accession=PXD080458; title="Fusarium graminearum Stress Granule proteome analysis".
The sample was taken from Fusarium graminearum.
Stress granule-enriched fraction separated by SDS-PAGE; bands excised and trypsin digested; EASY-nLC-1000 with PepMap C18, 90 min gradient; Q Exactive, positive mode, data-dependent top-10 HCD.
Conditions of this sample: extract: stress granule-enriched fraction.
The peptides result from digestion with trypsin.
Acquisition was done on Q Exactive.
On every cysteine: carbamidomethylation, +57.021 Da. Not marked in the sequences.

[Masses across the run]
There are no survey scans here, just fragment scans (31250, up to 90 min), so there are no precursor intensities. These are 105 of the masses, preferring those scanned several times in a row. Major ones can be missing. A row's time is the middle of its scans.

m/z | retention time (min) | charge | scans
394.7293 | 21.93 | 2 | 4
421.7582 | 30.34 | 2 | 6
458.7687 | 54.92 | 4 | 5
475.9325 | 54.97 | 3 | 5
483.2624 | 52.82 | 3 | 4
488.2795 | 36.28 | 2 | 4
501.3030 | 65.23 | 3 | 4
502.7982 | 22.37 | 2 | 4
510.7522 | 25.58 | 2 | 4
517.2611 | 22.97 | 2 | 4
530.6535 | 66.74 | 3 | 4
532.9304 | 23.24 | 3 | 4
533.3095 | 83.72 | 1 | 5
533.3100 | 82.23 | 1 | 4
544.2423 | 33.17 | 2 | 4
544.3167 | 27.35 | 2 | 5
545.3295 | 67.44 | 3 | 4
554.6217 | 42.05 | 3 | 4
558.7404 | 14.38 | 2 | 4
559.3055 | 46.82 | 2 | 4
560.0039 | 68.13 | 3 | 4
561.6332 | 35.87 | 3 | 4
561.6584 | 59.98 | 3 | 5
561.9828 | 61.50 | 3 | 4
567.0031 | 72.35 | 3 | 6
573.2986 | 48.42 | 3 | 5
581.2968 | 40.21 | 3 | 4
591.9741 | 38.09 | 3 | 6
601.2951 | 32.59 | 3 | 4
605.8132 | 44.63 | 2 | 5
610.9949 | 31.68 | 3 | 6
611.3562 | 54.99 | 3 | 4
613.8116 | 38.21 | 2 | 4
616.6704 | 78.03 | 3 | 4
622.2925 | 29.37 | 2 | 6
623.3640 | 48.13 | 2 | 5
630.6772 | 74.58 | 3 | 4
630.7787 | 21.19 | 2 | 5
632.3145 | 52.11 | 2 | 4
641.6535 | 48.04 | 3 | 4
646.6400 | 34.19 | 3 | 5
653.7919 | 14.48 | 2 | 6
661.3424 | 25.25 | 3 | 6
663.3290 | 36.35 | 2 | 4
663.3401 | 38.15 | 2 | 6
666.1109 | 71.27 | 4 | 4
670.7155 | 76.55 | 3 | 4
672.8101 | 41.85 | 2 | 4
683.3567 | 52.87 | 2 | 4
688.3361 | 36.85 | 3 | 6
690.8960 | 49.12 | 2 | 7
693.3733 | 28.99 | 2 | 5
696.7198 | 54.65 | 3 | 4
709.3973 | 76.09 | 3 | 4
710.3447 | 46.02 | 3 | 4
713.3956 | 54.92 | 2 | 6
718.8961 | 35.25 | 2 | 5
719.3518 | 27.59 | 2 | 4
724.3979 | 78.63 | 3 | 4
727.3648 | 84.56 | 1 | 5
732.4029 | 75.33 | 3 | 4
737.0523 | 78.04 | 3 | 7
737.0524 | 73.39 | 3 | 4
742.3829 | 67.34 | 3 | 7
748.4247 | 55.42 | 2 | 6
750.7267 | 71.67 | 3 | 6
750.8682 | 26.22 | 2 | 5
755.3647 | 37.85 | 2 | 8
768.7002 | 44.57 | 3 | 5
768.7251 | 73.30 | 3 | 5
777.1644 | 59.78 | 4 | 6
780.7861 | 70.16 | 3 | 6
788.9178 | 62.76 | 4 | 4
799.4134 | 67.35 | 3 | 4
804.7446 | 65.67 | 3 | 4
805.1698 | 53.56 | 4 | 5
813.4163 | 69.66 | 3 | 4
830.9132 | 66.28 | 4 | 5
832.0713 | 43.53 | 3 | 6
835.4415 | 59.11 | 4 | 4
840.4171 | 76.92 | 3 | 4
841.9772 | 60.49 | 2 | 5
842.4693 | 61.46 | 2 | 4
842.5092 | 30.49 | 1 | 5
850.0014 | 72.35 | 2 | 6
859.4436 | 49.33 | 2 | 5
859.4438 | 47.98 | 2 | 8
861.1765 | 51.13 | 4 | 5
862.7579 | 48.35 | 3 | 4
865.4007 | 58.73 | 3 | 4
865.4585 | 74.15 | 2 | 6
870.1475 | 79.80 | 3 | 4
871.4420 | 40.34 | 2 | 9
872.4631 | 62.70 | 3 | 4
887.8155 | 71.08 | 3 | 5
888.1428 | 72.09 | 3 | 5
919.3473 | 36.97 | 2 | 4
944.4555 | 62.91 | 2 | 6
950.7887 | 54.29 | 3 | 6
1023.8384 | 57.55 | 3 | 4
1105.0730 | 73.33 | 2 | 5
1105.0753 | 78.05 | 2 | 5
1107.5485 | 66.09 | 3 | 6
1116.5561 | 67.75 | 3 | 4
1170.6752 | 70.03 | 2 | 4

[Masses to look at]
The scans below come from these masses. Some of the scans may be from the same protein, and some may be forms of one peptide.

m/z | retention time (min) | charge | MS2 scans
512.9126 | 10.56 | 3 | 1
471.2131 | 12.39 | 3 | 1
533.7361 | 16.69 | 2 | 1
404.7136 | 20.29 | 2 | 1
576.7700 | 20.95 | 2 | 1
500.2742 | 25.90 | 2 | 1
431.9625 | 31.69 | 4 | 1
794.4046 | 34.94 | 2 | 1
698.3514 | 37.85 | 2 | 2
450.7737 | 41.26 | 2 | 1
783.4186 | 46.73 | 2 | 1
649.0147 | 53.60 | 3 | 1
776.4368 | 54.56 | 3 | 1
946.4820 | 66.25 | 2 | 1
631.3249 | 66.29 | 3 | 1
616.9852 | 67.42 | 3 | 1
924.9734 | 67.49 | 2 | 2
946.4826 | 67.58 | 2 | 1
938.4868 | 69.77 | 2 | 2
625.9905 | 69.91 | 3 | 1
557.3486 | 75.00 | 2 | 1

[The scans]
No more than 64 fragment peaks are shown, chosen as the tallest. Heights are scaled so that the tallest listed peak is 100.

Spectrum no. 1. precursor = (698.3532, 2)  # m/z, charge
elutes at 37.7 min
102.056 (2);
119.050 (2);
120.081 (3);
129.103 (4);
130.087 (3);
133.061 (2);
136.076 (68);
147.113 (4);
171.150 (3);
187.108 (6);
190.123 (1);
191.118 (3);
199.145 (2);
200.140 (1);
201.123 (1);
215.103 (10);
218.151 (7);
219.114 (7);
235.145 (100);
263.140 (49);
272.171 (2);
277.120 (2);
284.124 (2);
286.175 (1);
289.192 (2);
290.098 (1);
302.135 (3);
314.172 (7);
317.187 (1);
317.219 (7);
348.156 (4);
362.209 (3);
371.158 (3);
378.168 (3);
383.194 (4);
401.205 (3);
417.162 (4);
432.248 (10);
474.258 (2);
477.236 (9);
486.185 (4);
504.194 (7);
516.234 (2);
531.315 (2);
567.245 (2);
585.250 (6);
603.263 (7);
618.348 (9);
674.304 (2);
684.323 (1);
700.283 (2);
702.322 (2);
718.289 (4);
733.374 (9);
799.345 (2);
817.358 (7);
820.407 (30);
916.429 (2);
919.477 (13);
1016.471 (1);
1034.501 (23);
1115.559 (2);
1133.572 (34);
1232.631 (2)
Ions assigned:
- y(1) +K, 147.113
- y(2) +A, 218.151
- y(3) +V, 317.219
- y(4) +D, 432.248
- y(5) +V, 531.315
- y(6) +S, 618.348
- y(7) +D, 733.374
- y(8) +S, 820.407
- y(9) +V, 919.477
- y(10) +D, 1034.501
- y(11) +V, 1133.572
- y(12) +V, 1232.631
- b(2) +YV, 263.140
- b(3) +V, 362.209
- b(4) +D, 477.236
- y(1)-H2O, 129.103
- y(1)-NH3, 130.087
- y(2)-H2O, 200.140
- y(2)-NH3, 201.123
- y(11)-H2O, 1115.559
- a(2), 235.145
- VV-CO internal, 171.150
- VS internal, 187.108
- VV internal, 199.145
- VD internal, 215.103
- DVS-H2O internal, 284.124
- SDS internal, 290.098
- DVS internal, 302.135
- VVD internal, 314.172
- VDVS internal, 401.205
- DVSD internal, 417.162
- immonium Y, 136.076
Rank 1: YVVDVSDSVDVAK, probability 0.99

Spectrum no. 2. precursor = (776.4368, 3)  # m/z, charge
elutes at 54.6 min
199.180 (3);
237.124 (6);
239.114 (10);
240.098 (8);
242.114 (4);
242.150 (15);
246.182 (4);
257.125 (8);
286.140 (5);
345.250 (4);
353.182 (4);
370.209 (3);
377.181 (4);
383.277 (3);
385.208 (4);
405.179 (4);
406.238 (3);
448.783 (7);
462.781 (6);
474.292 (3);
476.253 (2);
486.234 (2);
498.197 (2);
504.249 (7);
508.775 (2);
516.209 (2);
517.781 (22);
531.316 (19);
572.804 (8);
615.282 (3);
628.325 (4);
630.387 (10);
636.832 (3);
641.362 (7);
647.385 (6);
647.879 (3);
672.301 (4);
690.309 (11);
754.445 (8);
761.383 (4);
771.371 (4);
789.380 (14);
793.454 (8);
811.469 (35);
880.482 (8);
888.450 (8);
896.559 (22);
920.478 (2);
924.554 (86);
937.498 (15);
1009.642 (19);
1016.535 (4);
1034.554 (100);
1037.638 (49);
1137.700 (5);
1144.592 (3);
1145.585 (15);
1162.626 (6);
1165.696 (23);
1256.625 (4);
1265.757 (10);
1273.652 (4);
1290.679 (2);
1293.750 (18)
Ions assigned:
- y(2) +VK, 246.182
- y(3) +V, 345.250
- y(4) +E, 474.292
- y(5) +G, 531.316
- y(6) +V, 630.387
- y(7) +Y, 793.454
- y(8) +S, 880.482
- y(9) +G, 937.498
- y(10) +P, 1034.554
- y(10)²⁺, 517.781
- y(12) +QQ, 1290.679
- b(3) +LLR, 383.277
- b(5) +EE, 641.362
- b(6) +L, 754.445
- b(7) +G, 811.469
- b(7)²⁺, 406.238
- b(8) +L, 924.554
- b(8)²⁺, 462.781
- b(9) +L, 1037.638
- b(10) +Q, 1165.696
- b(11) +Q, 1293.750
- b(11)²⁺, 647.385
- y(9)-NH3, 920.478
- y(10)-H2O, 1016.535
- y(10)-H2O²⁺, 508.775
- y(11)-H2O, 1144.592
- y(11)-NH3, 1145.585
- y(11)-H2O²⁺, 572.804
- y(12)-NH3, 1273.652
- y(12)-H2O²⁺, 636.832
- a(2), 199.180
- a(8), 896.559
- a(9), 1009.642
- a(10), 1137.700
- a(11), 1265.757
- PGS internal, 242.114
- LQ internal, 242.150
- QQ internal, 257.125
- VGE internal, 286.140
- LQQ internal, 370.209
- VGEV internal, 385.208
- PGSY internal, 405.179
- PGSYV internal, 504.249
Rank 1: LLREELGLLQQPGSYVGEVVK, probability 0.99

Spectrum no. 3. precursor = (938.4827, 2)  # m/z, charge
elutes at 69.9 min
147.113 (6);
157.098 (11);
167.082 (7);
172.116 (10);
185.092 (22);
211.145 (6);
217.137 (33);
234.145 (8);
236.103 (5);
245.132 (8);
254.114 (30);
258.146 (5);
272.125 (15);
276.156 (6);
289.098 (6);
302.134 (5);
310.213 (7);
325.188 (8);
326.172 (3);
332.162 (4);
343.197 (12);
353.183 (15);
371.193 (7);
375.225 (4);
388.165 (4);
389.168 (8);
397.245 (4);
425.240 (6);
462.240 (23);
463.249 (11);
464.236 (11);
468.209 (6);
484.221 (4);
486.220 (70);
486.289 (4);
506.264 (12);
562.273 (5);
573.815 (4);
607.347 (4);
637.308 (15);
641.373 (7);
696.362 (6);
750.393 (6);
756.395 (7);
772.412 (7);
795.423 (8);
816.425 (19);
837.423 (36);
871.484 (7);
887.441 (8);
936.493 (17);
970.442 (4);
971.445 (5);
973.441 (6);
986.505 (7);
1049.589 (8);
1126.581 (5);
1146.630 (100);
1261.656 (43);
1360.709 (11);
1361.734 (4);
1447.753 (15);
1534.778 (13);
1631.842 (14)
Ions assigned:
- y(1) +K, 147.113
- y(2) +E, 276.156
- y(3) +V, 375.225
- y(4) +M, 506.264
- y(5) +M, 637.308
- y(6) +L, 750.393
- y(7) +S, 837.423
- y(8) +V, 936.493
- y(10) +PL, 1146.630
- y(10)²⁺, 573.815
- y(11) +D, 1261.656
- y(12) +V, 1360.709
- y(13) +S, 1447.753
- y(14) +S, 1534.778
- y(15) +P, 1631.842
- y(15)²⁺, 816.425
- b(2) +ML, 245.132
- b(11), 1126.581
- y(2)-H2O, 258.146
- a(2), 217.137
- PS-CO internal, 157.098
- PS-H2O internal, 167.082
- PS internal, 185.092
- LP internal, 211.145
- PSS-H2O internal, 254.114
- PSS internal, 272.125
- SVD internal, 302.134
- PLV internal, 310.213
- DPL internal, 326.172
- SLM internal, 332.162
- PSSV internal, 371.193
- SSVD internal, 389.168
- PLVS internal, 397.245
- VDPL internal, 425.240
- PSSVD internal, 486.220
- PLVSLM internal, 641.373
Rank 1: MLPSSVDPLVSLMMVEK, probability 0.99

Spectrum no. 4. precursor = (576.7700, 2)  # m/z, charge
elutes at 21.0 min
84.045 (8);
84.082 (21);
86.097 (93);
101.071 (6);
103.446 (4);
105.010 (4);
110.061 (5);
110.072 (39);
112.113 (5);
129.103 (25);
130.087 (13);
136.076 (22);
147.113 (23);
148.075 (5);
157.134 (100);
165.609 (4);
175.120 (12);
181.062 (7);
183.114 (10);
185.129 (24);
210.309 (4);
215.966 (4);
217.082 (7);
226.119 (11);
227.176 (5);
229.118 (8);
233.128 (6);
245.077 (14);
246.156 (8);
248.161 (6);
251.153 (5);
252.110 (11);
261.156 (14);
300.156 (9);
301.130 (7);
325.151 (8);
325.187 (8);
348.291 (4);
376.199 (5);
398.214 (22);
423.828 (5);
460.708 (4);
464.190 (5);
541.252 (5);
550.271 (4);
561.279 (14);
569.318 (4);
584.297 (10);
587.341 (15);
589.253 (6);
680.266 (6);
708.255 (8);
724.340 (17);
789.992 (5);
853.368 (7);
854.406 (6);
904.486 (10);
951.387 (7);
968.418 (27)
Ions assigned:
- y(1) +K, 147.113
- y(2) +N, 261.156
- y(3) +H, 398.214
- y(4) +Y, 561.279
- y(5) +Y, 724.340
- y(7) +DE, 968.418
- y(8)²⁺ +L, 541.252
- b(2) +AL, 185.129
- b(3) +D, 300.156
- y(1)-H2O, 129.103
- y(1)-NH3, 130.087
- y(7)-NH3, 951.387
- a(2), 157.134
- DE-CO internal, 217.082
- LD internal, 229.118
- DE internal, 245.077
- HN internal, 252.110
- YH internal, 301.130
- immonium E-H2O, 84.045
- immonium K-NH3, 84.082
- immonium L/I, 86.097
- immonium H, 110.072
- immonium Y, 136.076
Rank 1: ALDEYYHNK, probability 0.99

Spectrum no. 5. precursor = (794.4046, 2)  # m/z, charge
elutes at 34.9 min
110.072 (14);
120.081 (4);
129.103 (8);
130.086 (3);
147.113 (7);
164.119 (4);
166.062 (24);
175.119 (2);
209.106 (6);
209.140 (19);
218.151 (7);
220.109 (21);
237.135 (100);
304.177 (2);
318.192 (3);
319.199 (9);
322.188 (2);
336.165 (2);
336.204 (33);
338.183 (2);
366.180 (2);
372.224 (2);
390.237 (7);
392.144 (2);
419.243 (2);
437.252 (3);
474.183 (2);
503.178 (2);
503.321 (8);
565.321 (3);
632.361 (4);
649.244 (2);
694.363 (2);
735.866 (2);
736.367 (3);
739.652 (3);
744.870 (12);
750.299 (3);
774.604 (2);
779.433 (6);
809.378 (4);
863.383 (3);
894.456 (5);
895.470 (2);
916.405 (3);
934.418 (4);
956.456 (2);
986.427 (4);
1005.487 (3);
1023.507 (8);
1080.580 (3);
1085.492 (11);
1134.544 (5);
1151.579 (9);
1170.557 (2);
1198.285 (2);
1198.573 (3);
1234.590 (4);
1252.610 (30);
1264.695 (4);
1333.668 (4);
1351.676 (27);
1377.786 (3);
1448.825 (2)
Ions assigned:
- y(1) +K, 147.113
- y(2) +A, 218.151
- y(3) +T, 319.199
- y(4) +A, 390.237
- y(5) +L, 503.321
- y(6) +E, 632.361
- y(7) +F, 779.433
- y(8) +D, 894.456
- y(9) +E, 1023.507
- y(11) +TQ, 1252.610
- y(12) +V, 1351.676
- y(13)²⁺ +H, 744.870
- b(2) +VH, 237.135
- b(3) +V, 336.204
- b(4) +T, 437.252
- b(6) +QE, 694.363
- b(7) +D, 809.378
- b(8) +F, 956.456
- b(9) +E, 1085.492
- b(10) +L, 1198.573
- y(1)-H2O, 129.103
- y(1)-NH3, 130.086
- y(4)-H2O, 372.224
- y(9)-H2O, 1005.487
- y(10)-NH3, 1134.544
- y(11)-H2O, 1234.590
- y(12)-H2O, 1333.668
- y(13)-H2O²⁺, 735.866
- y(13)-NH3²⁺, 736.367
- b(3)-H2O, 318.192
- b(4)-H2O, 419.243
- a(2), 209.140
- HVT internal, 338.183
- EDF internal, 392.144
- TQED internal, 474.183
- immonium H, 110.072
- immonium F, 120.081
Rank 1: VHVTQEDFELATAK, probability 0.99

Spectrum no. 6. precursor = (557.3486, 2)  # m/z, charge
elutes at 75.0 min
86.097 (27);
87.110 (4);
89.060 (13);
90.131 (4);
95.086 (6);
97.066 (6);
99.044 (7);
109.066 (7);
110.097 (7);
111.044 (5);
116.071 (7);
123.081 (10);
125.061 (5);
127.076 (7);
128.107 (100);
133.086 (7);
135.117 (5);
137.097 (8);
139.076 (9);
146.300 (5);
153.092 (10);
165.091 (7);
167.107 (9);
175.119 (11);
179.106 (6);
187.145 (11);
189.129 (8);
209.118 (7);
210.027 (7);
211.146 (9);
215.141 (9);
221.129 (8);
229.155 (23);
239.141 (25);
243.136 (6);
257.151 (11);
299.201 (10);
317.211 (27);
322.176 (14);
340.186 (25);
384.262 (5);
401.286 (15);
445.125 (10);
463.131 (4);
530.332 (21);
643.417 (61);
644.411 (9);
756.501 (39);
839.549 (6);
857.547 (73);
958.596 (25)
Ions assigned: none made
Rank 1: no confident match

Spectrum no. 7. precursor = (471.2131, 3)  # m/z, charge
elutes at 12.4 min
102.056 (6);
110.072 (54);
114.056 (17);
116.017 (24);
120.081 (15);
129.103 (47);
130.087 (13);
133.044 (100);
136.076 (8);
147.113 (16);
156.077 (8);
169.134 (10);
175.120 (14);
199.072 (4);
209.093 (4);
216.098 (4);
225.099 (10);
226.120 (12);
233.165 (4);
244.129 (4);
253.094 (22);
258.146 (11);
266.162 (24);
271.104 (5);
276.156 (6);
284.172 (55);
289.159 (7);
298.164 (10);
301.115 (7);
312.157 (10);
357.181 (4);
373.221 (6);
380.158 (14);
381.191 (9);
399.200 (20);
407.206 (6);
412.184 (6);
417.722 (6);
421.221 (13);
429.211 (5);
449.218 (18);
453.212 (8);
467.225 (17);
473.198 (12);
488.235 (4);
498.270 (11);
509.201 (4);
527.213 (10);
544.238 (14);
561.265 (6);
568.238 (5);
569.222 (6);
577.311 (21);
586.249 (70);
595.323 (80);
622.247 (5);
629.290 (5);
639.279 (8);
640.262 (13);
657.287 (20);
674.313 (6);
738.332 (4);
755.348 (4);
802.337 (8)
Ions assigned:
- y(1) +K, 147.113
- y(2) +H, 284.172
- y(3) +D, 399.200
- y(4) +V, 498.270
- y(5) +P, 595.323
- y(5)²⁺, 298.164
- y(6) +C, 755.348
- b(1) +[Acetyl]-A, 114.056
- b(3) +DK, 357.181
- b(5) +ND, 586.249
- b(6) +A, 657.287
- y(1)-H2O, 129.103
- y(1)-NH3, 130.087
- y(2)-H2O, 266.162
- y(3)-H2O, 381.191
- y(5)-H2O, 577.311
- y(5)-H2O²⁺, 289.159
- y(6)-NH3, 738.332
- b(4)-H2O, 453.212
- b(5)-H2O, 568.238
- b(5)-NH3, 569.222
- b(6)-H2O, 639.279
- b(6)-NH3, 640.262
- a(6), 629.290
- DH-CO internal, 225.099
- DK internal, 244.129
- DH internal, 253.094
- NDA internal, 301.115
- PVD internal, 312.157
- KNDA internal, 429.211
- PVDH internal, 449.218
- DKND internal, 473.198
- immonium H, 110.072
- immonium C(cam), 133.044
Rank 1: [Acetyl]-ADKNDACPVDHK, probability 0.99

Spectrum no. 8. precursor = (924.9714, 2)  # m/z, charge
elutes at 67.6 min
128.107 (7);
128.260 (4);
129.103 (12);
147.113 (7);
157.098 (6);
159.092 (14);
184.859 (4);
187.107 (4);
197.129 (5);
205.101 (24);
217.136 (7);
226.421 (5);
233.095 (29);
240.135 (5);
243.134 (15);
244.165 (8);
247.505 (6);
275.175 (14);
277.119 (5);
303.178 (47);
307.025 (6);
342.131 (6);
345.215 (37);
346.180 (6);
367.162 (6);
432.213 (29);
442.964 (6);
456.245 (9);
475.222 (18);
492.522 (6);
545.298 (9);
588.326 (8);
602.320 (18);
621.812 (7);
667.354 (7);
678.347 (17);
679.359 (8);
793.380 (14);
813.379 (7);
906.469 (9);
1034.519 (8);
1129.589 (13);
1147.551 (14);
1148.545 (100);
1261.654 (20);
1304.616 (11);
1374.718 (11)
Ions assigned:
- y(1) +K, 147.113
- y(3) +PT, 345.215
- y(6) +GFE, 678.347
- y(7) +D, 793.380
- y(8) +L, 906.469
- y(9) +Q, 1034.519
- y(10) +N, 1148.545
- y(11) +L, 1261.654
- y(12) +L, 1374.718
- b(2) +TM, 233.095
- b(3) +L, 346.180
- b(4) +E, 475.222
- y(1)-H2O, 129.103
- y(4)-H2O, 456.245
- y(12)-NH3²⁺, 679.359
- a(2), 205.101
- LE internal, 243.134
- FE internal, 277.119
Rank 1: TMLELLNQLDGFEPTK, probability 0.99

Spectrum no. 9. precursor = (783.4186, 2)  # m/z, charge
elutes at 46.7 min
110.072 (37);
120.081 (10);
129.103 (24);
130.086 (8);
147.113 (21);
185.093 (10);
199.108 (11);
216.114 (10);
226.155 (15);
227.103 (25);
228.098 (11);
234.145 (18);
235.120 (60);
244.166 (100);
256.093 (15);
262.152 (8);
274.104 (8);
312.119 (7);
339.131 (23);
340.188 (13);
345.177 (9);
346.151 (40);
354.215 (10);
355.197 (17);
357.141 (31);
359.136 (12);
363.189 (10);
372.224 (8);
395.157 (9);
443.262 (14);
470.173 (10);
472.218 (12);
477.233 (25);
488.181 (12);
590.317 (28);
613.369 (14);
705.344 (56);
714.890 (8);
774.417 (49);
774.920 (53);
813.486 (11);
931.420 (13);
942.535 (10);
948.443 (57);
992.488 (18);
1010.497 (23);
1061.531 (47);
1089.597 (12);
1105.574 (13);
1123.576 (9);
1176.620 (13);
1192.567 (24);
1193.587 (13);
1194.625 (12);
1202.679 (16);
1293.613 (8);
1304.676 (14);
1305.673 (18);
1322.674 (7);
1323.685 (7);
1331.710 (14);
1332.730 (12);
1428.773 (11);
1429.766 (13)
Ions assigned:
- y(1) +K, 147.113
- y(2) +P, 244.166
- y(3) +Q, 372.224
- y(4) +A, 443.262
- y(6) +GI, 613.369
- y(8) +SL, 813.486
- y(9) +E, 942.535
- y(10) +F, 1089.597
- y(11) +L, 1202.679
- y(12) +E, 1331.710
- y(13) +P, 1428.773
- y(13)²⁺, 714.890
- b(2) +HP, 235.120
- b(9), 1010.497
- b(10) +I, 1123.576
- b(11) +A, 1194.625
- b(12) +Q, 1322.674
- y(1)-H2O, 129.103
- y(1)-NH3, 130.086
- y(2)-H2O, 226.155
- y(3)-H2O, 354.215
- y(3)-NH3, 355.197
- b(3)-H2O, 346.151
- b(9)-H2O, 992.488
- b(10)-H2O, 1105.574
- b(11)-H2O, 1176.620
- b(12)-H2O, 1304.676
- precursor-H2O²⁺, 774.417
- PE-CO internal, 199.108
- PE internal, 227.103
- PEL internal, 340.188
- LFES internal, 477.233
- immonium H, 110.072
- immonium F, 120.081
- precursor-H2O²⁺ M+1, 774.920
- b(12)-H2O M+1, 1305.673
- b(12) M+1, 1323.685
- y(13) M+1, 1429.766
Rank 1: HPELFESLGIAQPK, probability 0.99

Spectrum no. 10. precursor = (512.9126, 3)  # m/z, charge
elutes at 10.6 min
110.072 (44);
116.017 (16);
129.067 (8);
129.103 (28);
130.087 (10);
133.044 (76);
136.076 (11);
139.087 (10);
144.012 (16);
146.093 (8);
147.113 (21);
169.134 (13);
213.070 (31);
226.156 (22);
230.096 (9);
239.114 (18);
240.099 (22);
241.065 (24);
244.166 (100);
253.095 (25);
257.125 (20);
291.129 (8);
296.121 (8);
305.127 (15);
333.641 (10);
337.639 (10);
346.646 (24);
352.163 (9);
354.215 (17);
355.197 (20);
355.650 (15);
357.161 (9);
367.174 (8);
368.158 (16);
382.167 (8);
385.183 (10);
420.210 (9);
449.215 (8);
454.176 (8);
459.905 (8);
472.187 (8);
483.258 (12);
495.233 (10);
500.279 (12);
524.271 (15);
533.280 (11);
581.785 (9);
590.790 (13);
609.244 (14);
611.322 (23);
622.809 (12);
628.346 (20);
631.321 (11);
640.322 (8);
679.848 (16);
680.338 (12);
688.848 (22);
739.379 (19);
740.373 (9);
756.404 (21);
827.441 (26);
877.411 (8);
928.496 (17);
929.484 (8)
Ions assigned:
- y(1) +K, 147.113
- y(2) +P, 244.166
- y(4) +QQ, 500.279
- y(5) +Q, 628.346
- y(6) +Q, 756.404
- y(7) +A, 827.441
- y(8) +T, 928.496
- y(9)²⁺ +H, 533.280
- y(10)²⁺ +D, 590.790
- y(11)²⁺ +V, 640.322
- y(12)²⁺ +P, 688.848
- b(3) +CPV, 357.161
- b(4) +D, 472.187
- b(5) +H, 609.244
- b(5)²⁺, 305.127
- b(6)²⁺ +T, 355.650
- y(1)-H2O, 129.103
- y(1)-NH3, 130.087
- y(2)-H2O, 226.156
- y(3)-H2O, 354.215
- y(3)-NH3, 355.197
- y(4)-NH3, 483.258
- y(5)-NH3, 611.322
- y(6)-NH3, 739.379
- y(9)-H2O²⁺, 524.271
- y(10)-H2O²⁺, 581.785
- y(11)-H2O²⁺, 631.321
- y(12)-H2O²⁺, 679.848
- y(12)-NH3²⁺, 680.338
- b(4)-H2O, 454.176
- b(5)-H2O²⁺, 296.121
- b(6)-H2O²⁺, 346.646
- b(7)-H2O²⁺, 382.167
- a(1), 133.044
- a(2), 230.096
- HT internal, 239.114
- DH internal, 253.095
- QQ internal, 257.125
- VDH internal, 352.163
- QQQ internal, 385.183
- PVDH internal, 449.215
- immonium H, 110.072
Rank 1: CPVDHTAQQQQPK, probability 0.99

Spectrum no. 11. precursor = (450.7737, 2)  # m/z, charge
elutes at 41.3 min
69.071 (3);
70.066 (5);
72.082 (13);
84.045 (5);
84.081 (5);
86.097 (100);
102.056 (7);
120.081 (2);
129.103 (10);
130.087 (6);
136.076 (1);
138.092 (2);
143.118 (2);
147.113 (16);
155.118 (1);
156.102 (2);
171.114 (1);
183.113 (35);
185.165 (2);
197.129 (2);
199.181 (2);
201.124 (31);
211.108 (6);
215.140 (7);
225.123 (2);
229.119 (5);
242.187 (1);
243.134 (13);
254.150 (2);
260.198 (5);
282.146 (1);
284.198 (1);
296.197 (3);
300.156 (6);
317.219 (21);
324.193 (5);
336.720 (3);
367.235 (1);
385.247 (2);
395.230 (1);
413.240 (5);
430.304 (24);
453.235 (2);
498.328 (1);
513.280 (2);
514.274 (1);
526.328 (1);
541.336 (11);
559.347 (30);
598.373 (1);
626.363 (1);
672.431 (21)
Ions assigned:
- y(1) +K, 147.113
- y(2) +L, 260.198
- y(3) +G, 317.219
- y(4) +L, 430.304
- y(5) +E, 559.347
- y(6) +I, 672.431
- y(6)²⁺, 336.720
- b(2) +EV, 229.119
- y(1)-H2O, 129.103
- y(1)-NH3, 130.087
- y(2)-H2O, 242.187
- y(5)-H2O, 541.336
- b(2)-H2O, 211.108
- b(3)-H2O, 324.193
- b(4)-H2O, 453.235
- a(1), 102.056
- a(2), 201.124
- LG-CO internal, 143.118
- LG internal, 171.114
- IE-CO internal, 215.140
- IE-H2O internal, 225.123
- IE internal, 243.134
- ELG-H2O internal, 282.146
- LGL internal, 284.198
- ELG internal, 300.156
- IELG internal, 413.240
- immonium V, 72.082
- immonium E-H2O, 84.045
- immonium K-NH3, 84.081
- immonium L/I, 86.097
Rank 1: EVIELGLK, probability 0.99

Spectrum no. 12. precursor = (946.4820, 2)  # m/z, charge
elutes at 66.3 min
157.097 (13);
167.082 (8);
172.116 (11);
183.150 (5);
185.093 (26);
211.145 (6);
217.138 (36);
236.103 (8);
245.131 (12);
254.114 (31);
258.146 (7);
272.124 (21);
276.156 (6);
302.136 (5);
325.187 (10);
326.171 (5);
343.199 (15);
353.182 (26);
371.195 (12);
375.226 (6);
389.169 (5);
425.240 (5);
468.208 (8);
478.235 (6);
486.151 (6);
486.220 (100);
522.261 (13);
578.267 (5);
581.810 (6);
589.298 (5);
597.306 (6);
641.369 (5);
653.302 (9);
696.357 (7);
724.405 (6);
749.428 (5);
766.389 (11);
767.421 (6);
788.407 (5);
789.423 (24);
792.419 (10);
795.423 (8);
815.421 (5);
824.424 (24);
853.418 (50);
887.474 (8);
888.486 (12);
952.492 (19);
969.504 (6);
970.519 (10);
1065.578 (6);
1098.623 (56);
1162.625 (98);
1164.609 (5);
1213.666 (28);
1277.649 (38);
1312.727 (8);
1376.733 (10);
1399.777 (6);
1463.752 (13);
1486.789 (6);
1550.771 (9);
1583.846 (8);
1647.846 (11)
Relative to scan 3, this peptide measures about 16.00 Da heavier. The peaks in common include that scan's b(2), y(2) and y(3). Moved by the same mass: that scan's y(4) to 522.261, y(5) to 653.302, y(6) to 766.389, y(7) to 853.418, y(8) to 952.492.
Ions assigned:
- y(2) +EK, 276.156
- y(3) +V, 375.226
- y(4) +M[Oxidation], 522.261
- y(5) +M, 653.302
- y(6) +L, 766.389
- y(7) +S, 853.418
- y(8) +V, 952.492
- y(9) +L, 1065.578
- y(10) +P, 1162.625
- y(10)²⁺, 581.810
- y(11) +D, 1277.649
- y(12) +V, 1376.733
- y(13) +S, 1463.752
- y(14) +S, 1550.771
- y(15) +P, 1647.846
- y(15)²⁺, 824.424
- b(2) +ML, 245.131
- y(2)-H2O, 258.146
- y(7)-CH4SO, 789.423
- y(8)-CH4SO, 888.486
- y(10)-CH4SO, 1098.623
- y(12)-CH4SO, 1312.727
- y(14)-CH4SO, 1486.789
- y(15)-CH4SO, 1583.846
- y(15)-CH4SO²⁺, 792.419
- y(15)-H2O²⁺, 815.421
- b(6)-H2O, 597.306
- a(2), 217.138
- PS-CO internal, 157.097
- PS-H2O internal, 167.082
- LP-CO internal, 183.150
- PS internal, 185.093
- LP internal, 211.145
- PSS-H2O internal, 254.114
- PSS internal, 272.124
- SVD internal, 302.136
- DPL internal, 326.171
- PSSV internal, 371.195
- SSVD internal, 389.169
- VDPL internal, 425.240
- PSSVD internal, 486.220
- PLVSLM internal, 641.369
Rank 1: MLPSSVDPLVSLMM[Oxidation]VEK, probability 0.98

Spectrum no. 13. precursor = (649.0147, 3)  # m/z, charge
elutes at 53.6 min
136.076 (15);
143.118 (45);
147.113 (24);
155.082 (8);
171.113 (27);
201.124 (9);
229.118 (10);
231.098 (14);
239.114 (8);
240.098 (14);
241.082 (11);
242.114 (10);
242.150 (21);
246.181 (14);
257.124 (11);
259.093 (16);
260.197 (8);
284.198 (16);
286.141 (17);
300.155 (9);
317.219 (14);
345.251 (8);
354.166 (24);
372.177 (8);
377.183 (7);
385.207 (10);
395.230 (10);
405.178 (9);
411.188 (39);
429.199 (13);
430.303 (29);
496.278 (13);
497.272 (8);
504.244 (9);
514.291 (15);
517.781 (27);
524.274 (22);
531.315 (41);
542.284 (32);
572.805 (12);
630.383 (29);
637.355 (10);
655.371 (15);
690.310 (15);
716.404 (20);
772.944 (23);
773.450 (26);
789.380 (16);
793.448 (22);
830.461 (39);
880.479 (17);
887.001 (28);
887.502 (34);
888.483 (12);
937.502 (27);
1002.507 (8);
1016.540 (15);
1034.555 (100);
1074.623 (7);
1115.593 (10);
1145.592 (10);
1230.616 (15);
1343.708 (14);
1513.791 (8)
Relative to scan 2, the neutral mass is about 382.27 Da lighter. Recurring here: scan 2's y(3), y(5), y(6), y(7), y(8), y(9), y(10) and y(10)²⁺. Moved by the same mass: scan 2's b(5) to 259.093 (b(2) here), b(6) to 372.177 (b(3) here), b(7) to 429.199 (b(4) here), b(8) to 542.284 (b(5) here), b(9) to 655.371 (b(6) here).
Ions assigned:
- y(1) +K, 147.113
- y(2) +V, 246.181
- y(3) +V, 345.251
- y(5) +GE, 531.315
- y(6) +V, 630.383
- y(7) +Y, 793.448
- y(8) +S, 880.479
- y(9) +G, 937.502
- y(10) +P, 1034.555
- y(10)²⁺, 517.781
- b(2) +EE, 259.093
- b(3) +L, 372.177
- b(4) +G, 429.199
- b(5) +L, 542.284
- b(6) +L, 655.371
- y(5)-NH3, 514.291
- y(10)-H2O, 1016.540
- y(11)-NH3, 1145.592
- y(11)-H2O²⁺, 572.805
- b(2)-H2O, 241.082
- b(3)-H2O, 354.166
- b(4)-H2O, 411.188
- b(5)-H2O, 524.274
- b(6)-H2O, 637.355
- a(2), 231.098
- LG-CO internal, 143.118
- PG internal, 155.082
- LG internal, 171.113
- EV-CO internal, 201.124
- EV internal, 229.118
- PGS internal, 242.114
- LQ internal, 242.150
- QQ internal, 257.124
- LGL internal, 284.198
- VGE internal, 286.141
- ELG internal, 300.155
- VGEV internal, 385.207
- PGSY internal, 405.178
- PGSYV internal, 504.244
- immonium Y, 136.076
Rank 1: EELGLLQQPGSYVGEVVK, probability 0.99

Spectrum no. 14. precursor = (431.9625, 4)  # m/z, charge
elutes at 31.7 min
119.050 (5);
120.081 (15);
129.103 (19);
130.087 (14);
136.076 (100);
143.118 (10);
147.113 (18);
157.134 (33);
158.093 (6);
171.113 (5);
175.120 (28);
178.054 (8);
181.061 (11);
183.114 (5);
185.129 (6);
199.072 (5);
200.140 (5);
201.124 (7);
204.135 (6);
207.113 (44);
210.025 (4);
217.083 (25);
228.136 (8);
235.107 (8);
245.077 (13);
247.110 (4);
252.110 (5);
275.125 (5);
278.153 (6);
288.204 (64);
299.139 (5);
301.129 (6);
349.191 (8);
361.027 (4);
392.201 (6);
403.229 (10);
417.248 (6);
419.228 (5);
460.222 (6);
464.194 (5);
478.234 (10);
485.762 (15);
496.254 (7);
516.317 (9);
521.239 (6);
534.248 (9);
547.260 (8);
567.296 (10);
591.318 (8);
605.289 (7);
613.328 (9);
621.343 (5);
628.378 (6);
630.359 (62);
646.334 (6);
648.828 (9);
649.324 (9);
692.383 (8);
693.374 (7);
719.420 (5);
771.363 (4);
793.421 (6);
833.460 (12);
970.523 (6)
Against scan 4, this peptide measures about 572.30 Da heavier. Shared peaks include that scan's b(2) and y(1). Moved by the same mass: scan 4's y(2) to 833.460 (y(7) here), y(3) to 970.523 (y(8) here).
Ions assigned:
- y(1) +K, 147.113
- y(2) +M, 278.153
- y(3) +A, 349.191
- y(4) +E, 478.234
- y(5) +I, 591.318
- y(6) +K, 719.420
- y(7) +N, 833.460
- y(8) +H, 970.523
- y(8)²⁺, 485.762
- y(9)²⁺ +Y, 567.296
- y(10)²⁺ +Y, 648.828
- b(2) +AL, 185.129
- y(1)-H2O, 129.103
- y(1)-NH3, 130.087
- y(4)-H2O, 460.222
- a(2), 157.134
- YYH internal, 464.194
- immonium Y, 136.076
- y(10)²⁺ M+1, 649.324
Rank 1: ALDEYYHNKIEAMK, probability 0.99

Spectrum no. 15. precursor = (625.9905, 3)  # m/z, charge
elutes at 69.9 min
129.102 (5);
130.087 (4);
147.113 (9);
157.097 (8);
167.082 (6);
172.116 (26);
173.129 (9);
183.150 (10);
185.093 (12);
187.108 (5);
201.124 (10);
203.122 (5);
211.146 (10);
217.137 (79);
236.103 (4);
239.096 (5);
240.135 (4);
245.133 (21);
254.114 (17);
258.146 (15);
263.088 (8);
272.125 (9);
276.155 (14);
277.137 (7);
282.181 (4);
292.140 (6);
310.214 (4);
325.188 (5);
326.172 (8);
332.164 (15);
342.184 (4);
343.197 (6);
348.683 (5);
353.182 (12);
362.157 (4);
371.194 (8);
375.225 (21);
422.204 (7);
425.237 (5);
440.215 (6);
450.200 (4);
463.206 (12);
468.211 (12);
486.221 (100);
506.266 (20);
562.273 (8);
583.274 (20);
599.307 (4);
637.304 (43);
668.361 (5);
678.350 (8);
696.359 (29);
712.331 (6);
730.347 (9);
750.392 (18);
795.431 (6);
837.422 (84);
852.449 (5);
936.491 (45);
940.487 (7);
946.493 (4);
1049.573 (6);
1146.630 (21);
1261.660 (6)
The same neutral mass as scan 3, in a different charge state and at about the same time. The peaks in common include that scan's y(3), y(4), y(5), y(6), y(7), y(8), y(10) and y(11).
Ions assigned:
- y(1) +K, 147.113
- y(2) +E, 276.155
- y(3) +V, 375.225
- y(4) +M, 506.266
- y(5) +M, 637.304
- y(6) +L, 750.392
- y(7) +S, 837.422
- y(8) +V, 936.491
- y(9) +L, 1049.573
- y(10) +P, 1146.630
- y(11) +D, 1261.660
- b(2) +ML, 245.133
- b(3) +P, 342.184
- b(7), 730.347
- b(9) +PL, 940.487
- y(1)-H2O, 129.102
- y(1)-NH3, 130.087
- y(2)-H2O, 258.146
- b(7)-H2O, 712.331
- a(2), 217.137
- PS-CO internal, 157.097
- PS-H2O internal, 167.082
- SL-CO internal, 173.129
- LP-CO internal, 183.150
- PS internal, 185.093
- SV internal, 187.108
- SL internal, 201.124
- LP internal, 211.146
- PSS-H2O internal, 254.114
- MM internal, 263.088
- PSS internal, 272.125
- PLV internal, 310.214
- DPL internal, 326.172
- SLM internal, 332.164
- MMV internal, 362.157
- PSSV internal, 371.194
- SLMM internal, 463.206
- PSSVD internal, 486.221
- PSSVDP internal, 583.274
Rank 1: MLPSSVDPLVSLMMVEK, probability 0.99

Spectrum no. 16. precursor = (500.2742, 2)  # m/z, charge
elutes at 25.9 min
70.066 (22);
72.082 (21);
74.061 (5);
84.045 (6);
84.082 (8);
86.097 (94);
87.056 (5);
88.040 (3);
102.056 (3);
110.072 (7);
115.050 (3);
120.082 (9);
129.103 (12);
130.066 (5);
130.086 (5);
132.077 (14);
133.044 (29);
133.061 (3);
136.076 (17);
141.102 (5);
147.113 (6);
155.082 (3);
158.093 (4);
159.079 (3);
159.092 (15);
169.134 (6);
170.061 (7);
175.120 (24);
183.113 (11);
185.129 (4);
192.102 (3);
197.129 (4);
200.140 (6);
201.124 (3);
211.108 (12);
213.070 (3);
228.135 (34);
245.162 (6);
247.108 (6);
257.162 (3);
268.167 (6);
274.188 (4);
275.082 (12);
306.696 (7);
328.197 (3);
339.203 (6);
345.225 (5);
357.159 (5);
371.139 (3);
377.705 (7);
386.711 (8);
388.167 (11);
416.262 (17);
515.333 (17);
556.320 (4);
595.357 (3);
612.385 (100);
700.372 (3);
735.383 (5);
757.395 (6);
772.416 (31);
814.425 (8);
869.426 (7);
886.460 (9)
Ions assigned:
- y(1) +R, 175.120
- y(2) +V, 274.188
- y(3) +A, 345.225
- y(4) +A, 416.262
- y(5) +V, 515.333
- y(6) +P, 612.385
- y(6)²⁺, 306.696
- y(7) +C, 772.416
- y(7)²⁺, 386.711
- y(8) +N, 886.460
- b(2) +IN, 228.135
- b(3) +C, 388.167
- y(1)-NH3, 158.093
- y(2)-NH3, 257.162
- y(3)-NH3, 328.197
- y(6)-NH3, 595.357
- y(8)-NH3, 869.426
- b(2)-NH3, 211.108
- b(3)-NH3, 371.139
- a(2), 200.140
- PV-CO internal, 169.134
- PV internal, 197.129
- PVA internal, 268.167
- NC internal, 275.082
- PVAA internal, 339.203
- CPV internal, 357.159
- immonium P, 70.066
- immonium V, 72.082
- immonium L/I, 86.097
- immonium N, 87.056
- immonium C(cam), 133.044
Rank 1: INCPVAAVR, probability 0.99

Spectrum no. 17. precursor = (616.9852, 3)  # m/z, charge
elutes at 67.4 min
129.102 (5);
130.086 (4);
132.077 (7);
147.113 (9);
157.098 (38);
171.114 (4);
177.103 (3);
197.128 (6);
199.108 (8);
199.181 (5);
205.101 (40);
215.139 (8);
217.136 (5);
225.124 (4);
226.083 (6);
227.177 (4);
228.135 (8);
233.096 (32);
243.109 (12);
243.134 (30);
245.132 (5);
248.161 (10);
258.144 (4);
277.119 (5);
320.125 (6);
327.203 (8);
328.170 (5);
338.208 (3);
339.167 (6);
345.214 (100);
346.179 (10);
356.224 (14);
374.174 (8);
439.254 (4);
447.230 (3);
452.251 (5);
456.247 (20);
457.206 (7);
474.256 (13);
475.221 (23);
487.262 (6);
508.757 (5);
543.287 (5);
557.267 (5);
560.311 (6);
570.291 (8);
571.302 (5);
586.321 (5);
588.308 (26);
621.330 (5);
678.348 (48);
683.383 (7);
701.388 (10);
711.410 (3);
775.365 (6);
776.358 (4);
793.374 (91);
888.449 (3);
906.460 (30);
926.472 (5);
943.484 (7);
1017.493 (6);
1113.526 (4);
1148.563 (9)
Same neutral mass as scan 8, at another charge and at about the same time. The peaks in common include that scan's b(3), b(4), y(1), y(3), y(6), y(7), y(8) and y(10).
Ions assigned:
- y(1) +K, 147.113
- y(2) +T, 248.161
- y(3) +P, 345.214
- y(4) +E, 474.256
- y(5) +F, 621.330
- y(6) +G, 678.348
- y(7) +D, 793.374
- y(8) +L, 906.460
- y(10) +NQ, 1148.563
- b(2) +TM, 233.096
- b(3) +L, 346.179
- b(4) +E, 475.221
- b(5) +L, 588.308
- b(6) +L, 701.388
- y(1)-H2O, 129.102
- y(1)-NH3, 130.086
- y(3)-H2O, 327.203
- y(4)-H2O, 456.247
- y(7)-H2O, 775.365
- y(8)-H2O, 888.449
- y(9)-NH3, 1017.493
- y(9)-H2O²⁺, 508.757
- b(3)-H2O, 328.170
- b(6)-H2O, 683.383
- b(8)-NH3, 926.472
- a(2), 205.101
- a(4), 447.230
- a(5), 560.311
- PT-CO internal, 171.114
- PT internal, 199.108
- LL-CO internal, 199.181
- LE-CO internal, 215.139
- ML-CO internal, 217.136
- LE-H2O internal, 225.124
- LL internal, 227.177
- LN internal, 228.135
- NQ internal, 243.109
- LE internal, 243.134
- ML internal, 245.132
- FE internal, 277.119
- DGF internal, 320.125
- MLE internal, 374.174
- MLEL internal, 487.262
Rank 1: TMLELLNQLDGFEPTK, probability 0.99

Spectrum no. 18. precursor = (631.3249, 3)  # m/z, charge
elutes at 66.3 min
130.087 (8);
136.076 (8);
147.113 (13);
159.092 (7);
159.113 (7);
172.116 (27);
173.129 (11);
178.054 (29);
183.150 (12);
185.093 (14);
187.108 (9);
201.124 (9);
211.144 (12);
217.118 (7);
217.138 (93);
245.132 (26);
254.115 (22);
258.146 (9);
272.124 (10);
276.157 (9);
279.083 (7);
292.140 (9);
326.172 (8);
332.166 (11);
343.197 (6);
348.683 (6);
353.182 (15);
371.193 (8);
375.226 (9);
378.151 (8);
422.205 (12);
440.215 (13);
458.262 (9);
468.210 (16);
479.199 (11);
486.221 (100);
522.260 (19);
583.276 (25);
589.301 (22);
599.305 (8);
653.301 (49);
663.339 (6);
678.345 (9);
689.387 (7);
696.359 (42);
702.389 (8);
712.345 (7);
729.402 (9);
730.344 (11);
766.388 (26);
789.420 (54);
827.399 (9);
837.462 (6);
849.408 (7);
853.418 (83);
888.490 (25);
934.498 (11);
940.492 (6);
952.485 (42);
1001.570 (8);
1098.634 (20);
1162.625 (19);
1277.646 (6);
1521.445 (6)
Same neutral mass as scan 12, in a different charge state and at about the same time. The peaks in common include that scan's y(3), y(4), y(5), y(6), y(7), y(8), y(10) and y(11).
Ions assigned:
- y(1) +K, 147.113
- y(2) +E, 276.157
- y(3) +V, 375.226
- y(4) +M[Oxidation], 522.260
- y(5) +M, 653.301
- y(6) +L, 766.388
- y(7) +S, 853.418
- y(8) +V, 952.485
- y(10) +PL, 1162.625
- y(11) +D, 1277.646
- b(2) +ML, 245.132
- b(7), 730.344
- b(8) +P, 827.399
- b(9) +L, 940.492
- y(1)-NH3, 130.087
- y(2)-H2O, 258.146
- y(4)-CH4SO, 458.262
- y(5)-CH4SO, 589.301
- y(6)-CH4SO, 702.389
- y(7)-CH4SO, 789.420
- y(8)-CH4SO, 888.490
- y(9)-CH4SO, 1001.570
- a(2), 217.138
- PSS-H2O internal, 254.115
- PSS internal, 272.124
- DPL internal, 326.172
- SLM internal, 332.166
- PSSV internal, 371.193
- MM[Oxidation]V internal, 378.151
- SLMM[Oxidation] internal, 479.199
- PSSVD internal, 486.221
- PSSVDP internal, 583.276
Rank 1: MLPSSVDPLVSLMM[Oxidation]VEK, probability 0.98

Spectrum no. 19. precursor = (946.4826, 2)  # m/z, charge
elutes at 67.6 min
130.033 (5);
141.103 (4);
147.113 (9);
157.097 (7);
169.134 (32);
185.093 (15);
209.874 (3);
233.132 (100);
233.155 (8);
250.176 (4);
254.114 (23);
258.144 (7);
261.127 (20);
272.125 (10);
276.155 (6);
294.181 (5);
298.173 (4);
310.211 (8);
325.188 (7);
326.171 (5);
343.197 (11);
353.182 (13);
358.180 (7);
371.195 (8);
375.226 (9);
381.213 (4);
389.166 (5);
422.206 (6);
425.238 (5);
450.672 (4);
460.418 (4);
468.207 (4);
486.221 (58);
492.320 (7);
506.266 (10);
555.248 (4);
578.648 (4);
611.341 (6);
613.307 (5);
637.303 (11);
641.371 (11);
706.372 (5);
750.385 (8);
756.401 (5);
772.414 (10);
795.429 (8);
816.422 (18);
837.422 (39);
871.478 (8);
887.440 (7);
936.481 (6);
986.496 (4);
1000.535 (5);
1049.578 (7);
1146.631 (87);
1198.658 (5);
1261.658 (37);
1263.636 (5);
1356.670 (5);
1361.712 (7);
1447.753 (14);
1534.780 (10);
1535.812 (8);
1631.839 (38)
The same neutral mass as scan 18, at another charge. A modification may sit on another residue here, which would move the fragments between the two sites. The peaks in common include that scan's y(1), y(2) and y(3).
Ions assigned:
- y(1) +K, 147.113
- y(2) +E, 276.155
- y(3) +V, 375.226
- y(4) +M, 506.266
- y(5) +M, 637.303
- y(6) +L, 750.385
- y(7) +S, 837.422
- y(8) +V, 936.481
- y(9) +L, 1049.578
- y(10) +P, 1146.631
- y(11) +D, 1261.658
- y(13) +SV, 1447.753
- y(14) +S, 1534.780
- y(15) +P, 1631.839
- y(15)²⁺, 816.422
- b(2) +M[Oxidation]L, 261.127
- b(3) +P, 358.180
- y(2)-H2O, 258.144
- b(3)-CH4SO, 294.181
- b(4)-CH4SO, 381.213
- b(6)-H2O, 613.307
- a(2), 233.132
- PS-CO internal, 157.097
- PS internal, 185.093
- PSS-H2O internal, 254.114
- PSS internal, 272.125
- PLV internal, 310.211
- DPL internal, 326.171
- PSSV internal, 371.195
- SSVD internal, 389.166
- VDPL internal, 425.238
- PSSVD internal, 486.221
- PLVSLM internal, 641.371
Rank 1: M[Oxidation]LPSSVDPLVSLMMVEK, probability 0.99

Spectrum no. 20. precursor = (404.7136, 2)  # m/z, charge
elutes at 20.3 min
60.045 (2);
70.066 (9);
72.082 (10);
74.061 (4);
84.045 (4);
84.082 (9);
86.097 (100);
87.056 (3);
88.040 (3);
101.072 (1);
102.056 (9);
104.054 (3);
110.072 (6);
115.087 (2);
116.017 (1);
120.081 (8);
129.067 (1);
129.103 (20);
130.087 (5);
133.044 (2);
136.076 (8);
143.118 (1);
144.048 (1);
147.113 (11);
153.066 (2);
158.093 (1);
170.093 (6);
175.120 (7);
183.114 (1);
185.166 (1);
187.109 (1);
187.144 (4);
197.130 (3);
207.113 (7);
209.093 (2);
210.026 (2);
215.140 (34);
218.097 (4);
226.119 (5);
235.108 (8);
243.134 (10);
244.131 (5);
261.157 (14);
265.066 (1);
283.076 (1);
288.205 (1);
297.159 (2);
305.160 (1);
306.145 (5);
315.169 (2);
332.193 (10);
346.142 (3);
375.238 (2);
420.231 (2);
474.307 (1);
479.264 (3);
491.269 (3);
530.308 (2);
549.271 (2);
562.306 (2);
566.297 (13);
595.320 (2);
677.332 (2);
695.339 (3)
Ions assigned:
- y(1) +K, 147.113
- y(2) +N, 261.157
- y(3) +A, 332.193
- y(4) +F, 479.264
- y(5) +S, 566.297
- y(6) +E, 695.339
- b(2) +LE, 243.134
- y(1)-H2O, 129.103
- y(1)-NH3, 130.087
- y(2)-NH3, 244.131
- y(3)-NH3, 315.169
- y(5)-NH3, 549.271
- y(6)-H2O, 677.332
- a(2), 215.140
- SF-CO internal, 207.113
- SF internal, 235.108
- SFA internal, 306.145
- immonium S, 60.045
- immonium E-H2O, 84.045
- immonium K-NH3, 84.082
- immonium L/I, 86.097
- immonium N, 87.056
- immonium E, 102.056
- immonium F, 120.081
Rank 1: LESFANK, probability 0.99

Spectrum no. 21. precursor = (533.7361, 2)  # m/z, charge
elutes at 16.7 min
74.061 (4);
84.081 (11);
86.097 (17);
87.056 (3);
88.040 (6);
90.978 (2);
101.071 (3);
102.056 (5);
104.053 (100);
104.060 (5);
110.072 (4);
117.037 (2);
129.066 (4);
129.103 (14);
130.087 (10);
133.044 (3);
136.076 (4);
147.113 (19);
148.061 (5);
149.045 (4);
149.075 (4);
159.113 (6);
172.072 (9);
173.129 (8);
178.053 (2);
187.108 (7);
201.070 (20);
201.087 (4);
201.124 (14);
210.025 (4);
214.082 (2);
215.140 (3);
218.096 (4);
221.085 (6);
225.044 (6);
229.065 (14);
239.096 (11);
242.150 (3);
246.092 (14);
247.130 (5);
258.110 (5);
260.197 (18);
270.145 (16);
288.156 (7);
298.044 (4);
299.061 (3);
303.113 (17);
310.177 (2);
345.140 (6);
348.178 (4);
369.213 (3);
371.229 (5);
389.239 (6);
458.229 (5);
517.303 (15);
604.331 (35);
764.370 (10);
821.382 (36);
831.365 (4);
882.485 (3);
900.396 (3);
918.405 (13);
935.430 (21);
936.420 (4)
Ions assigned:
- y(1) +K, 147.113
- y(2) +L, 260.197
- y(3) +E, 389.239
- y(5) +GA, 517.303
- y(6) +S, 604.331
- y(7) +C, 764.370
- y(8) +G, 821.382
- y(9) +N, 935.430
- b(2) +MN, 246.092
- b(3) +G, 303.113
- y(1)-H2O, 129.103
- y(1)-NH3, 130.087
- y(3)-H2O, 371.229
- y(9)-NH3, 918.405
- b(2)-NH3, 229.065
- a(2), 218.096
- GA-CO internal, 101.071
- GA internal, 129.066
- NG internal, 172.072
- AE internal, 201.087
- GAE internal, 258.110
- SGAE internal, 345.140
- immonium K-NH3, 84.081
- immonium L/I, 86.097
- immonium N, 87.056
- immonium E, 102.056
- immonium M, 104.053
- immonium C(cam), 133.044
Rank 1: MNGCSGAELK, probability 0.99

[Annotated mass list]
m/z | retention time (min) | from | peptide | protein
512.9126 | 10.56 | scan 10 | CPVDHTAQQQQPK | Holocytochrome c-type synthase (A0A2H3G0E0)
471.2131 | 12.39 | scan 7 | [Acetyl]-ADKNDACPVDHK | Holocytochrome c-type synthase (A0A2H3G0E0)
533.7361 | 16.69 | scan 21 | MNGCSGAELK | 26S proteasome regulatory subunit 8 homolog (A0A2H3GD54)
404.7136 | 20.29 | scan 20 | LESFANK | Holocytochrome c-type synthase (A0A2H3G0E0)
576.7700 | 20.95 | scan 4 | ALDEYYHNK | 26S proteasome regulatory subunit 8 homolog (A0A2H3GD54)
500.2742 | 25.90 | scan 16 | INCPVAAVR | Eukaryotic translation initiation factor 5B (A0A2H3HR98)
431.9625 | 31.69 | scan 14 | ALDEYYHNKIEAMK | 26S proteasome regulatory subunit 8 homolog (A0A2H3GD54)
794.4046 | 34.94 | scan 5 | VHVTQEDFELATAK | 26S proteasome regulatory subunit 8 homolog (A0A2H3GD54)
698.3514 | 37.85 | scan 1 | YVVDVSDSVDVAK | 26S proteasome regulatory subunit 8 homolog (A0A2H3GD54)
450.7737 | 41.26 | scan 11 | EVIELGLK | 26S proteasome regulatory subunit 8 homolog (A0A2H3GD54)
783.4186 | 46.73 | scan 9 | HPELFESLGIAQPK | 26S proteasome regulatory subunit 8 homolog (A0A2H3GD54)
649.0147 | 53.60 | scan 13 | EELGLLQQPGSYVGEVVK | 26S proteasome regulatory subunit 8 homolog (A0A2H3GD54)
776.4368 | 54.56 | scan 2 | LLREELGLLQQPGSYVGEVVK | 26S proteasome regulatory subunit 8 homolog (A0A2H3GD54)
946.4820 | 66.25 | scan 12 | MLPSSVDPLVSLMM[Oxidation]VEK | 26S proteasome regulatory subunit 8 homolog (A0A2H3GD54)
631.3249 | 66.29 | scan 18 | MLPSSVDPLVSLMM[Oxidation]VEK | 26S proteasome regulatory subunit 8 homolog (A0A2H3GD54)
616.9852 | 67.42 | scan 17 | TMLELLNQLDGFEPTK | 26S proteasome regulatory subunit 8 homolog (A0A2H3GD54)
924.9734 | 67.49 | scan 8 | TMLELLNQLDGFEPTK | 26S proteasome regulatory subunit 8 homolog (A0A2H3GD54)
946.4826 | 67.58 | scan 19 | M[Oxidation]LPSSVDPLVSLMMVEK | 26S proteasome regulatory subunit 8 homolog (A0A2H3GD54)
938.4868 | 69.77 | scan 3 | MLPSSVDPLVSLMMVEK | 26S proteasome regulatory subunit 8 homolog (A0A2H3GD54)
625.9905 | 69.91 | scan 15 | MLPSSVDPLVSLMMVEK | 26S proteasome regulatory subunit 8 homolog (A0A2H3GD54)
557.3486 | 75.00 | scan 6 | unassigned | -

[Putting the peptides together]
- Scans 1, 2, 3, 4, 5, 8, 9, 11, 12, 13, 14, 15, 17, 18, 19 and 21: 11 peptides of 26S proteasome regulatory subunit 8 homolog (FUG_LOCUS55199, A0A2H3GD54, Gibberella zeae). These scans cover residues 2-15, 41-61, 78-90, 109-125, 146-167, 255-270, 334-343 and 359-372 of its 389 residues.
- Scans 7, 10 and 20: 3 peptides of Holocytochrome c-type synthase (FUG_LOCUS318432, A0A2H3G0E0, Gibberella zeae). These scans cover residues 2-13, 37-49 and 184-190 of its 268 residues.